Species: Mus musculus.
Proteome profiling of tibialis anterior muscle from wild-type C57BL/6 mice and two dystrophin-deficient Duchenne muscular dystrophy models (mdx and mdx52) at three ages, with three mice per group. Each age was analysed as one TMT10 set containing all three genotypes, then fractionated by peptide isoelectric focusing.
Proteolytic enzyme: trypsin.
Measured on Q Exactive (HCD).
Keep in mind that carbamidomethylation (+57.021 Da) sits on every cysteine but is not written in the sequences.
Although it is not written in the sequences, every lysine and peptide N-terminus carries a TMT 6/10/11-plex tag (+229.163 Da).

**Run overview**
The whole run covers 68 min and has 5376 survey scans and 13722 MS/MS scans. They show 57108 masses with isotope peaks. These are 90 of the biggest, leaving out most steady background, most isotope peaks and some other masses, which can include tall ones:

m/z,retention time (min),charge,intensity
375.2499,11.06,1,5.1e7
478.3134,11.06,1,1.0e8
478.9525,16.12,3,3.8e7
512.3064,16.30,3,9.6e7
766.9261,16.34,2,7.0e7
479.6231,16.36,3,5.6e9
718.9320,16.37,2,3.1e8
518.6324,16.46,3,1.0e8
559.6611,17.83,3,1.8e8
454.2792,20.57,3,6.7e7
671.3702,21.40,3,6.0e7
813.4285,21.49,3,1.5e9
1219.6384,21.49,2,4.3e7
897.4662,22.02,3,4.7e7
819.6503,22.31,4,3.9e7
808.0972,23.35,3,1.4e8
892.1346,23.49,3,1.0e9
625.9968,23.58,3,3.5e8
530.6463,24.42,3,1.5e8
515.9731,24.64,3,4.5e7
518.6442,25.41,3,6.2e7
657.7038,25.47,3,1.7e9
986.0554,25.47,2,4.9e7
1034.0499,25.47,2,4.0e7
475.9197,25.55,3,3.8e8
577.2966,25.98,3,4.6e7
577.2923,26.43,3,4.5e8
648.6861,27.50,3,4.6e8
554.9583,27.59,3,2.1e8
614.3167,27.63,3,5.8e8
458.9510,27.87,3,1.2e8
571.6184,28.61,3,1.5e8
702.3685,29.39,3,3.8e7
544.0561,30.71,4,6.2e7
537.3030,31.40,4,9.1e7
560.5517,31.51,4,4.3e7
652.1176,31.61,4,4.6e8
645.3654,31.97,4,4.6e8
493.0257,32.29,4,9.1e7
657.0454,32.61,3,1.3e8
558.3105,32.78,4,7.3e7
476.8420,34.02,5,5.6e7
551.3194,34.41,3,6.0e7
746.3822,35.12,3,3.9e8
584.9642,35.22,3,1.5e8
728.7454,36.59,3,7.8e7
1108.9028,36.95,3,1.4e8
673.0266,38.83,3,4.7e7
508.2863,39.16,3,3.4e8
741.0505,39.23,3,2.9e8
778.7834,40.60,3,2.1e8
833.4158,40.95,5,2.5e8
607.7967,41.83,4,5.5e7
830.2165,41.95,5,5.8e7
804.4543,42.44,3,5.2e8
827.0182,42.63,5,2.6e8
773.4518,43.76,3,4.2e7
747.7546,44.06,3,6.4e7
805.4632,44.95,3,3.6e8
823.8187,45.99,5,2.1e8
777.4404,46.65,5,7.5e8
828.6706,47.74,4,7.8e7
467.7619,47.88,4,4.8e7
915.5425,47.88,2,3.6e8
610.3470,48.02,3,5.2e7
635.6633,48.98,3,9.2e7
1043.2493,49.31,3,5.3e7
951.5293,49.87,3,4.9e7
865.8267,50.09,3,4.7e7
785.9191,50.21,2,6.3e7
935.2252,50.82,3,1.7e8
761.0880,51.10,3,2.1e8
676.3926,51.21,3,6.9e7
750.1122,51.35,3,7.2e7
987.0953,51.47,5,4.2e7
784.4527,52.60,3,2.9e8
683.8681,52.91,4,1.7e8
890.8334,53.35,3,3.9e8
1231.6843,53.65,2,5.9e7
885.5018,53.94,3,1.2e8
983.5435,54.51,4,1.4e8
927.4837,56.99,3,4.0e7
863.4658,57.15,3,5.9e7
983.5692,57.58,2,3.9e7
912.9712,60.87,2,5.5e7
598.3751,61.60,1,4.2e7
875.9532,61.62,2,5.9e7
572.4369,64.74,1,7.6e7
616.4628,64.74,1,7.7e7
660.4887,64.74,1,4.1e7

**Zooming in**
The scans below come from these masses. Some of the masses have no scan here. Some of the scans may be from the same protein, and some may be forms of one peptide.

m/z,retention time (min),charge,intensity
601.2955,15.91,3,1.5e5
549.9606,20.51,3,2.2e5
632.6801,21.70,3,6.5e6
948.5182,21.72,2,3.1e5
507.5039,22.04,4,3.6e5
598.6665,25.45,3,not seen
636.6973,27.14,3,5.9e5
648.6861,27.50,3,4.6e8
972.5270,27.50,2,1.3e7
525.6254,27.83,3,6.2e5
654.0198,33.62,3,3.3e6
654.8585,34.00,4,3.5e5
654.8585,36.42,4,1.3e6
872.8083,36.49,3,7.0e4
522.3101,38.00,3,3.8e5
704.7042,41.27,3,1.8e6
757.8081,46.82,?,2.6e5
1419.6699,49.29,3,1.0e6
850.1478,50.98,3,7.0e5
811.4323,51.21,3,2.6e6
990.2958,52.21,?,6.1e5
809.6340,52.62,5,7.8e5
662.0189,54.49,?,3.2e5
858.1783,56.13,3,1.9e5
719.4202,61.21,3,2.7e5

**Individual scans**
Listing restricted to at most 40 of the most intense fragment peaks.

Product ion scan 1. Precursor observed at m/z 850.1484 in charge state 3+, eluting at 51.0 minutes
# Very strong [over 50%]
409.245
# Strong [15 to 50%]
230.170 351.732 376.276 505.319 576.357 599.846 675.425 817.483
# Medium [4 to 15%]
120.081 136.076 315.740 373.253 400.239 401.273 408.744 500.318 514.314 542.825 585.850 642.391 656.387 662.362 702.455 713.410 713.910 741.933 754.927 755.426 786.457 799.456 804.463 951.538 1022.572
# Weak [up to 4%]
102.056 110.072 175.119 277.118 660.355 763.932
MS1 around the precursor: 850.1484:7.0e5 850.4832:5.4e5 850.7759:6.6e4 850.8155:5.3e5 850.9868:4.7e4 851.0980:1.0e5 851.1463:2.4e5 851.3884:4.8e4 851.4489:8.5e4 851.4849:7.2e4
Proposed sequence: KDDPIGNLNTAFEVAEK (prob. 0.99)
Labelled peaks: y1 376.276, y2 505.319, y3 576.357, y4 675.425, y5 804.463, y6 951.538, y7 1022.572, b2 702.455, b2^2+ 351.732, b3 817.483, b3^2+ 409.245, b5^2+ 514.314, b6^2+ 542.825, b7^2+ 599.846, b8^2+ 656.387, b9^2+ 713.410, b10^2+ 763.932, b11^2+ 799.456, y5-H2O 786.457, b3-H2O^2+ 400.239, b10-H2O^2+ 754.927, b10-NH3^2+ 755.426, FE internal 277.118, immonium E 102.056, immonium F 120.081, cleaved tag 230.170, b9^2+ M+1 713.910

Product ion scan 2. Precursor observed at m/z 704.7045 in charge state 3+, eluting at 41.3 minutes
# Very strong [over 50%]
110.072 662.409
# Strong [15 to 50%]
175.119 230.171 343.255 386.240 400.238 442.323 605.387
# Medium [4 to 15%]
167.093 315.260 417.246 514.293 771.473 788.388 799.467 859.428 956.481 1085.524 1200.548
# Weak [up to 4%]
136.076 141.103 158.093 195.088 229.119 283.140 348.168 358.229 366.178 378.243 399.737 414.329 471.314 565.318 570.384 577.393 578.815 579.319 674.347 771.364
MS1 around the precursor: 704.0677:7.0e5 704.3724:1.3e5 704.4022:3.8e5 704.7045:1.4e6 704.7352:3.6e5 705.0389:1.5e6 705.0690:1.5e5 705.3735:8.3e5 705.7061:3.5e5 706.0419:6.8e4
Proposed sequence: not identified

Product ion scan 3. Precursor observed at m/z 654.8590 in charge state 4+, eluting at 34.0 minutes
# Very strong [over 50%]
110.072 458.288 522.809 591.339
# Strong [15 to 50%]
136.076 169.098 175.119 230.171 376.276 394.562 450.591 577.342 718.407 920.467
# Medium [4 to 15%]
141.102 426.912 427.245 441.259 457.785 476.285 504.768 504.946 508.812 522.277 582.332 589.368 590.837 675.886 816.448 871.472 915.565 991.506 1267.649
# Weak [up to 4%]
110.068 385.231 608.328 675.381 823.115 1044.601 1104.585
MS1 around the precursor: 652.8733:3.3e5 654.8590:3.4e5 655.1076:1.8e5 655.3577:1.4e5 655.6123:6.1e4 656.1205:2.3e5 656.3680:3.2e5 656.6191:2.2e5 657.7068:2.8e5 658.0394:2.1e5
Proposed sequence: KVNDEHPAYLASDEITTVR (prob. 0.99)
Labelled peaks: y1 175.119, y4 476.285, y5 589.368, y6 718.407, y8 920.467, y9 991.506, y10 1104.585, y11 1267.649, b4 915.565, b4^2+ 458.288, b5 1044.601, b5^2+ 522.809, b6^2+ 591.339, b6^3+ 394.562, b7^3+ 426.912, b8^2+ 675.381, b8^3+ 450.591, b9^3+ 504.946, b6-H2O^2+ 582.332, PA-CO internal 141.102, PA internal 169.098, immonium H 110.072, immonium Y 136.076, cleaved tag 230.171, b7^3+ M+1 427.245, b8^2+ M+1 675.886

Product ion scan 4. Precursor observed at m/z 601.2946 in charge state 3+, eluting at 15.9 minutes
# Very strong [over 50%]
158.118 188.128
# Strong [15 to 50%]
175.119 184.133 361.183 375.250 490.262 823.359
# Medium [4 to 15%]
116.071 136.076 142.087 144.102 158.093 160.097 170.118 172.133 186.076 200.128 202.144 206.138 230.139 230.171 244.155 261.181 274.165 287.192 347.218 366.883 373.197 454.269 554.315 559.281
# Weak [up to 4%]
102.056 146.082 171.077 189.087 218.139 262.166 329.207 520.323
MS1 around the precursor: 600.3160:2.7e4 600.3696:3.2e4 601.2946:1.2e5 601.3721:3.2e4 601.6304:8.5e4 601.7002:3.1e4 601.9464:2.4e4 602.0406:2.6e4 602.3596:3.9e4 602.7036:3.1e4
Proposed sequence: GPP[Oxidation]GPRGDP[Oxidation]GYEGER (prob. 0.35); alternatively another sequence or form (prob. 0.65)
Labelled peaks: y1 175.119, y3 361.183, y7 823.359, b1 287.192, b4 554.315, b8^2+ 490.262, y1-NH3 158.093, immonium E 102.056, immonium Y 136.076, cleaved tag 230.171

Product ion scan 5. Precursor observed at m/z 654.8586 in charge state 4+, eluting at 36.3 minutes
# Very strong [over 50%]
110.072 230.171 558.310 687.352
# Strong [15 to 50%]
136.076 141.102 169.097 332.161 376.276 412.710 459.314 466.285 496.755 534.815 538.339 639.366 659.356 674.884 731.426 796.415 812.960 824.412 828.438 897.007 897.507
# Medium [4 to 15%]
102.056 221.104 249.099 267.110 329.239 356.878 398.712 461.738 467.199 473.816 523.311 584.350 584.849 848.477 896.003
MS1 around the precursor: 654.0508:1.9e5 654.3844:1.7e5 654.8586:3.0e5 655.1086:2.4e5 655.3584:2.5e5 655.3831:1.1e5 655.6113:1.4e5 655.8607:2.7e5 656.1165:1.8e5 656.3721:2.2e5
Proposed sequence: VNDEHPAYLASDEITTVRK (prob. 0.99)
Labelled peaks: y1 376.276, y6^2+ 473.816, y7^2+ 538.339, y9^2+ 639.366, y10^2+ 674.884, y11^2+ 731.426, y12^2+ 812.960, y13^2+ 848.477, y14^2+ 897.007, b1 329.239, b3 558.310, b4 687.352, b5 824.412, b5^2+ 412.710, b7^2+ 496.755, a4 659.356, a5 796.415, PA-CO internal 141.102, PA internal 169.097, EH-H2O internal 249.099, EH internal 267.110, PAY internal 332.161, immonium E 102.056, immonium H 110.072, immonium Y 136.076, cleaved tag 230.171, y14^2+ M+1 897.507

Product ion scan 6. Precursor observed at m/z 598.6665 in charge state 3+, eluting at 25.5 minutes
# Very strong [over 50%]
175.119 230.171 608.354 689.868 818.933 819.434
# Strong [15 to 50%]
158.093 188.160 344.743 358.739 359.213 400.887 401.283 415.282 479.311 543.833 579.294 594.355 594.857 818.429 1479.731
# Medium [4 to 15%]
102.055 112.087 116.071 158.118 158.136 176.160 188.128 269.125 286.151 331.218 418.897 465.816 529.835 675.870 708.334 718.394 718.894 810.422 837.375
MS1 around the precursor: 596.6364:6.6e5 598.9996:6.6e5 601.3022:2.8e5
Proposed sequence: EKLQSFDSPER (prob. 0.99)
Labelled peaks: y1 175.119, y7 837.375, y10^2+ 718.394, b1 359.213, b2^2+ 358.739, b3^2+ 415.282, b4^2+ 479.311, y1-NH3 158.093, y2-H2O 286.151, a1 331.218, immonium E 102.055, immonium R-NH3 112.087, cleaved tag 230.171

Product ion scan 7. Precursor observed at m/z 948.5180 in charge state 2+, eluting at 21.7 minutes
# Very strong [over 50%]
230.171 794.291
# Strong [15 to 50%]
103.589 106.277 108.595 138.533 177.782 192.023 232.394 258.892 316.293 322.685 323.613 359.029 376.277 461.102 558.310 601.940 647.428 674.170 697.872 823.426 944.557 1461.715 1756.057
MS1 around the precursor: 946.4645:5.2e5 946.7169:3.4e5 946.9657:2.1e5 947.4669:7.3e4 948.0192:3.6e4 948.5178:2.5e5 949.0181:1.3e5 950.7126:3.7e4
Proposed sequence: AQEHQEPAESALK (prob. 0.90)
Labelled peaks: y1 376.277, y4 647.428, y7 944.557, b3 558.310, b5 823.426, cleaved tag 230.171

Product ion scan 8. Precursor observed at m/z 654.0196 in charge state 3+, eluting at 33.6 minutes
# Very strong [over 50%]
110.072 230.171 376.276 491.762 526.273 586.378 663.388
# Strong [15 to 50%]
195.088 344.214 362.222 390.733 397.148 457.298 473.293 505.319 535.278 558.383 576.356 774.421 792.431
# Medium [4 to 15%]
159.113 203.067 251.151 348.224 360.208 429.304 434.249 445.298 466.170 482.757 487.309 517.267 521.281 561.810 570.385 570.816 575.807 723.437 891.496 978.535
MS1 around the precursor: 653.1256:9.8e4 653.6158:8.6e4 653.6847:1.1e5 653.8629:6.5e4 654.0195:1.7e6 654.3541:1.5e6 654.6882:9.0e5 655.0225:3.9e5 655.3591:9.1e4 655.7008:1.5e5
Proposed sequence: NIIH[Oxidation]GSDSVESAEK (prob. 0.35); alternatively another sequence or form (prob. 0.65)
Labelled peaks: y1 376.276, y2 505.319, y3 576.356, y4 663.388, y5 792.431, y6 891.496, y7 978.535, b1 344.214, b2 457.298, b3 570.385, b4 723.437, b4^2+ 362.222, b5^2+ 390.733, b6^2+ 434.249, b7^2+ 491.762, b8^2+ 535.278, y2-H2O 487.309, y5-H2O 774.421, b7-H2O^2+ 482.757, b8-H2O^2+ 526.273, b9-H2O^2+ 575.807, a2 429.304, SD internal 203.067, immonium H 110.072, cleaved tag 230.171

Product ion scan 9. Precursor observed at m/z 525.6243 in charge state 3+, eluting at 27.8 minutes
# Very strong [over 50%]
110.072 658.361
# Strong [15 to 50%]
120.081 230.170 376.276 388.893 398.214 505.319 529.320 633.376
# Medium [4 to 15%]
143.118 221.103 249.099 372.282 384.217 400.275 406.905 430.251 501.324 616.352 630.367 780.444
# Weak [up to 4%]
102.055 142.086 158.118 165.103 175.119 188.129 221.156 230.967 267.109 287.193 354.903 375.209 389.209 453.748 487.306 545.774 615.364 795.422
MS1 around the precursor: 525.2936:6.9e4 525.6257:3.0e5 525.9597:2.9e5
Proposed sequence: GLEEHFQEK (prob. 0.99)
Labelled peaks: y1 376.276, y2 505.319, y3 633.376, y4 780.444, b1 287.193, b2 400.275, b3 529.320, b4 658.361, b5 795.422, b5^2+ 398.214, y2-H2O 487.306, y3-H2O 615.364, y3-NH3 616.352, b5-H2O^2+ 389.209, a2 372.282, a3 501.324, a4 630.367, EH-H2O internal 249.099, EH internal 267.109, immonium E 102.055, immonium H 110.072, immonium F 120.081, cleaved tag 230.170

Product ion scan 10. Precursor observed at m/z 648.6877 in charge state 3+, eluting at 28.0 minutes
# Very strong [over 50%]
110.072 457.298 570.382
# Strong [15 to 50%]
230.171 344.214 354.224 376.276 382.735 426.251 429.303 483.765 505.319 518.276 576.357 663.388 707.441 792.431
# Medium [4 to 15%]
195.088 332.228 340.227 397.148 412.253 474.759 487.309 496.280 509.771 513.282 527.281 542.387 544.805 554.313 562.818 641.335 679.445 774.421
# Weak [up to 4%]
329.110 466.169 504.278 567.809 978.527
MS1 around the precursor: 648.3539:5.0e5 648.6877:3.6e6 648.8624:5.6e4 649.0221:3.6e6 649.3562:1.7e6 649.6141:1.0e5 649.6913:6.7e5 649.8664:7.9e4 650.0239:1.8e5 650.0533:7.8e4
Proposed sequence: NIIHGSDSVESAEK (prob. 0.99)
Labelled peaks: y1 376.276, y2 505.319, y3 576.357, y4 663.388, y5 792.431, y7 978.527, b1 344.214, b2 457.298, b3 570.382, b4 707.441, b4^2+ 354.224, b5^2+ 382.735, b6^2+ 426.251, b7^2+ 483.765, b8^2+ 527.281, b10^2+ 641.335, y2-H2O 487.309, y5-H2O 774.421, b7-H2O^2+ 474.759, b8-H2O^2+ 518.276, b9-H2O^2+ 567.809, a2 429.303, a3 542.387, a4 679.445, HG internal 195.088, HGSD internal 397.148, immonium H 110.072, cleaved tag 230.171

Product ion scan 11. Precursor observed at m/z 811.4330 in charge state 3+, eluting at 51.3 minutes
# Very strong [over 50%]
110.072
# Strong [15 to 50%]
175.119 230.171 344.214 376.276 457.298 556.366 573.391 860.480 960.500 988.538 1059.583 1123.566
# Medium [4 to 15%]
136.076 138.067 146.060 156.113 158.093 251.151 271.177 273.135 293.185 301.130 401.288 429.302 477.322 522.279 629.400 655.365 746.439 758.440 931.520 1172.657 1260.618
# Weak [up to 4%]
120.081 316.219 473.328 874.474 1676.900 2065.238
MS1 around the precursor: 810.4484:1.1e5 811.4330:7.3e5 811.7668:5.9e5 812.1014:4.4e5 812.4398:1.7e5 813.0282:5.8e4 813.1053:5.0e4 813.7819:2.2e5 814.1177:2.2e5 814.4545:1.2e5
Proposed sequence: NLVW[Trp->Kynurenin]NAGALHYSDEVEIIR (prob. 0.90)
Labelled peaks: y1 175.119, y3 401.288, y5 629.400, y6 758.440, y8 960.500, y9 1123.566, y10 1260.618, b1 344.214, b2 457.298, b3 556.366, b4 746.439, b5 860.480, b6 931.520, b7 988.538, b8 1059.583, b9 1172.657, b10^2+ 655.365, y1-NH3 158.093, y2-NH3 271.177, a1 316.219, a2 429.302, LH internal 251.151, HY-CO internal 273.135, HY internal 301.130, immonium H 110.072, immonium Y 136.076, cleaved tag 230.171

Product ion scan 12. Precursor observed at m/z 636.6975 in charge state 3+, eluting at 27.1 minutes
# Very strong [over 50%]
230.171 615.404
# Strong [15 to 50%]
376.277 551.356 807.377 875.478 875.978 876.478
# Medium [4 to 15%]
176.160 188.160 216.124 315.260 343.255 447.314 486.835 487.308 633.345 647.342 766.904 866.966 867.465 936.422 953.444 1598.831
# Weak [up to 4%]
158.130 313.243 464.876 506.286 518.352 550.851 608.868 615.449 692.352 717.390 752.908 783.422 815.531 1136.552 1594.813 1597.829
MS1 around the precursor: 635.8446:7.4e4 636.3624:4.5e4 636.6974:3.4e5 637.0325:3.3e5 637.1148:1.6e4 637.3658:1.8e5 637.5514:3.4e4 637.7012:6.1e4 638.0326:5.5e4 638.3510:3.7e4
Proposed sequence: LM[Dioxidation]GEDEKPAAK (prob. 0.90)
Labelled peaks: y1 376.277, y2 447.314, y3 518.352, y4 615.404, y5^2+ 486.835, y6^2+ 551.356, y7^2+ 608.868, y10^2+ 783.422, b1 343.255, b2 506.286, b4 692.352, b5 807.377, b6 936.422, b7^2+ 647.342, b10^2+ 766.904, a1 315.260, EK internal 487.308, cleaved tag 230.171

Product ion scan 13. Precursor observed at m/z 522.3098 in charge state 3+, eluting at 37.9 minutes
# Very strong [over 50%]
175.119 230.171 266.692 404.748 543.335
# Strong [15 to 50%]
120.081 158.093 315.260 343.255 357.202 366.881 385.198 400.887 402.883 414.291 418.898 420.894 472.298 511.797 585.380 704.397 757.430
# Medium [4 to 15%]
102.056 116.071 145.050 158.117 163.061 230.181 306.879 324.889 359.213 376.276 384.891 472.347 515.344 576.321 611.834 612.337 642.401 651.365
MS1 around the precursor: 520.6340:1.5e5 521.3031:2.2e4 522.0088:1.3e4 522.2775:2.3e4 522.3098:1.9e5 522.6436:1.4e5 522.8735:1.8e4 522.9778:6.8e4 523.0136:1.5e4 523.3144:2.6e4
Proposed sequence: IAEVDFEKR (prob. 0.99)
Labelled peaks: y1 175.119, y2^2+ 266.692, y4^2+ 404.748, y6^2+ 511.797, y7^2+ 576.321, y8^2+ 611.834, b1 343.255, b2 414.291, b3 543.335, b4 642.401, b5 757.430, y1-NH3 158.093, a1 315.260, a3 515.344, immonium E 102.056, immonium F 120.081, cleaved tag 230.171, y8^2+ M+1 612.337

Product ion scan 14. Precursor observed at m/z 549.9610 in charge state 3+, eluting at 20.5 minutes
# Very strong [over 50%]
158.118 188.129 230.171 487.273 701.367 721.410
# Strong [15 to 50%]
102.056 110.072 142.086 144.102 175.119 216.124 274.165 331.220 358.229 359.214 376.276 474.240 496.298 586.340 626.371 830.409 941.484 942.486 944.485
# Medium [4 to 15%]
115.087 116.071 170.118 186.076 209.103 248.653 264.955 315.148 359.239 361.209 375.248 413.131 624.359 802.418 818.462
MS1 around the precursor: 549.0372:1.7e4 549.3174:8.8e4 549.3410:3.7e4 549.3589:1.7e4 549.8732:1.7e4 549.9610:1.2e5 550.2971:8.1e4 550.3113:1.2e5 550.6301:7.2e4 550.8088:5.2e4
Proposed sequence: QEVDEPPQHALR (prob. 0.99)
Labelled peaks: y1 175.119, y3 359.239, y4 496.298, y4^2+ 248.653, y5 624.359, y6 721.410, y6^2+ 361.209, y7 818.462, b1 358.229, b2 487.273, b3 586.340, b4 701.367, b5 830.409, a5 802.418, immonium E 102.056, immonium H 110.072, cleaved tag 230.171

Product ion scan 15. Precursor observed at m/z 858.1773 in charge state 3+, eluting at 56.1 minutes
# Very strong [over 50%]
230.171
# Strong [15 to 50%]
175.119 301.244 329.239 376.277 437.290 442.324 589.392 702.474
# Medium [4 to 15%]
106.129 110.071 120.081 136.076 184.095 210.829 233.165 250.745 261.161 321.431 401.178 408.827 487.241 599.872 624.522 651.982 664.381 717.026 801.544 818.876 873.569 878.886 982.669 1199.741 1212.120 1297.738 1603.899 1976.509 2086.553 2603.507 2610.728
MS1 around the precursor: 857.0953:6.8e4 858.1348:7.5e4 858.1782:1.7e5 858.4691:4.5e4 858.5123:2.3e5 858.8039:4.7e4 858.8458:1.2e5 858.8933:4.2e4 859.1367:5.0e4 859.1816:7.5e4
Proposed sequence: VIFIVTAGETNPLDKEVLR (prob. 0.90)
Labelled peaks: y1 175.119, y5 873.569, y5^2+ 437.290, y8^2+ 599.872, b1 329.239, b2 442.324, b3 589.392, b4 702.474, b5 801.544, a1 301.244, IF-CO internal 233.165, IF internal 261.161, immonium F 120.081, cleaved tag 230.171

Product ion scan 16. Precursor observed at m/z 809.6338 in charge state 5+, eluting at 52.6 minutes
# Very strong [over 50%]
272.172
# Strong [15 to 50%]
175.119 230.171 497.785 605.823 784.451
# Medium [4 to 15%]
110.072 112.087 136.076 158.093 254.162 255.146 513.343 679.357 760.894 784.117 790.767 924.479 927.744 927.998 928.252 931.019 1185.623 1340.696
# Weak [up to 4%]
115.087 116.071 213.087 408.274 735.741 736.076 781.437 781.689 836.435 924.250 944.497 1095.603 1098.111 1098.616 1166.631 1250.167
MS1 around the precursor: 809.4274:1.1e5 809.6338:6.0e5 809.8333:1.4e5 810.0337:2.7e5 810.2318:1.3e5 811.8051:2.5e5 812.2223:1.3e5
Proposed sequence: EKYDTDFYVLDKYPLAVRPFYTM[Oxidation]PDPR at M+1 (prob. 0.75); alternatively EKYDTDFYVLDKYP[Oxidation]LAVRPFYTMPDPR at M+1 (prob. 0.05); alternatively EKYDTDFYVLDKYPLAVRP[Oxidation]FYTMPDPR at M+1 (prob. 0.05); alternatively EKYDTDFYVLDKYPLAVRPFYTMP[Oxidation]DPR at M+1 (prob. 0.05)
Labelled peaks for the leading candidate: y1 175.119, y2 272.172, b4^2+ 497.785, b5 1095.603, b6^2+ 605.823, b7^2+ 679.357, b8^2+ 760.894, b11^2+ 924.479, b12^3+ 735.741, y1-NH3 158.093, y2-H2O 254.162, y2-NH3 255.146, PD internal 213.087, immonium R-NH3 112.087, immonium Y 136.076, cleaved tag 230.171, b12^3+ M+1 736.076

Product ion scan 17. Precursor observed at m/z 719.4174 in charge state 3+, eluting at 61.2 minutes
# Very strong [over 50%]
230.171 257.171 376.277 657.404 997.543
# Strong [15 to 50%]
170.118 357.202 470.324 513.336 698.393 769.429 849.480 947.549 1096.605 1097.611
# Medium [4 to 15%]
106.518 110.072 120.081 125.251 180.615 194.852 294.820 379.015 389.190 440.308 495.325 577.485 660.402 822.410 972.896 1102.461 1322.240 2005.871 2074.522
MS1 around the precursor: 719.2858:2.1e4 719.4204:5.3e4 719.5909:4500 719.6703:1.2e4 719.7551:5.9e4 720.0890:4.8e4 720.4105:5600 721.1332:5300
Proposed sequence: PLEEALDVIVSTFHK (prob. 0.99)
Labelled peaks: y1 376.277, y2 513.336, y2^2+ 257.171, y3 660.402, y6 947.549, b2 440.308, b4 698.393, b5 769.429, b7 997.543, b8 1096.605, y2-H2O 495.325, immonium H 110.072, immonium F 120.081, cleaved tag 230.171, b8 M+1 1097.611

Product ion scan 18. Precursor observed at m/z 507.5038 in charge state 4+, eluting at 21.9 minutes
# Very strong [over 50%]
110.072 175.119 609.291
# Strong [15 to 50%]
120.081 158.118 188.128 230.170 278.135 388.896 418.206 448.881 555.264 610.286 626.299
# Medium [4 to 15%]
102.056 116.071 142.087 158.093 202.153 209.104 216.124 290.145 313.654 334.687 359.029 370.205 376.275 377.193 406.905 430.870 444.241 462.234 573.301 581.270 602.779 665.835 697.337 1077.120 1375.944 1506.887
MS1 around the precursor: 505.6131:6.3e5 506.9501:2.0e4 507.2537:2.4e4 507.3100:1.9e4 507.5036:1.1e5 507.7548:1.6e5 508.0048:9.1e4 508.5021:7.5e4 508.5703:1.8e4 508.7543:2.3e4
Proposed sequence: RH[Oxidation]EAFESDLAAHQDR (prob. 0.70); alternatively another sequence or form (prob. 0.30)
Labelled peaks: y1 175.119, y2 290.145, y3 418.206, y4 555.264, y4^2+ 278.135, y5 626.299, y5^2+ 313.654, y6 697.337, b3^2+ 334.687, b4^2+ 370.205, b8^2+ 609.291, b9^2+ 665.835, y1-NH3 158.093, AH internal 209.104, immonium E 102.056, immonium H 110.072, immonium F 120.081, cleaved tag 230.170

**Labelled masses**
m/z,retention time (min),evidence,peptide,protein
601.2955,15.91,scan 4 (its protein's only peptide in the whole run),GPP[Oxidation]GPRGDP[Oxidation]GYEGER (only a guess),"Col6a1, if the peptide is right (rests on one peptide)"
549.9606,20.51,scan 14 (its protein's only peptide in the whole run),QEVDEPPQHALR,Pebp1 (rests on one peptide)
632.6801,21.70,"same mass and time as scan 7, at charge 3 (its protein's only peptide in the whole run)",AQEHQEPAESALK,Coq3 (rests on one peptide)
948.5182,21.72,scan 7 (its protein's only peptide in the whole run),AQEHQEPAESALK,Coq3 (rests on one peptide)
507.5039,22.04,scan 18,RH[Oxidation]EAFESDLAAHQDR (uncertain),"Actn3, if the peptide is right"
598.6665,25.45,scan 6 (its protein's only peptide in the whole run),EKLQSFDSPER,Rbm6 (rests on one peptide)
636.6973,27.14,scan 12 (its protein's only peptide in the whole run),LM[Dioxidation]GEDEKPAAK,Pfdn2 (rests on one peptide)
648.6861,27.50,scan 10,NIIHGSDSVESAEK,Nme2
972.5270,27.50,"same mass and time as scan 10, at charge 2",NIIHGSDSVESAEK,Nme2
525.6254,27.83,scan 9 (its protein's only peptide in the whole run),GLEEHFQEK,Alpk2 (rests on one peptide)
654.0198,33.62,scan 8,NIIH[Oxidation]GSDSVESAEK (only a guess),"Nme2, if the peptide is right"
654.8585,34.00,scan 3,KVNDEHPAYLASDEITTVR,Opa1
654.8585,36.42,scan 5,VNDEHPAYLASDEITTVRK,Opa1
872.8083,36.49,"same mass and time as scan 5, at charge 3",VNDEHPAYLASDEITTVRK,Opa1
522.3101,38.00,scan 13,IAEVDFEKR,Dnajc7
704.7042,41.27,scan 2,unlabelled,-
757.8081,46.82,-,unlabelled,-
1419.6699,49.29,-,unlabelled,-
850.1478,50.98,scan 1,KDDPIGNLNTAFEVAEK,Actn3
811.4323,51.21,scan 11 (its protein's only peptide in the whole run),NLVW[Trp->Kynurenin]NAGALHYSDEVEIIR,Col6a1 (rests on one peptide)
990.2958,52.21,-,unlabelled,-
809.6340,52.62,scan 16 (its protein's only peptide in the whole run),EKYDTDFYVLDKYPLAVRPFYTM[Oxidation]PDPR at M+1 (site uncertain),Dars1 (rests on one peptide)
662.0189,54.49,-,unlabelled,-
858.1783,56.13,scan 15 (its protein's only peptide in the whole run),VIFIVTAGETNPLDKEVLR,Col6a5 (rests on one peptide)
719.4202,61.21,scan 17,PLEEALDVIVSTFHK,S100a4

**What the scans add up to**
- Scans 3 and 5: 2 peptides of Dynamin-like GTPase OPA1, mitochondrial (Opa1, P58281). These scans cover residues 800-819 of its 960 residues.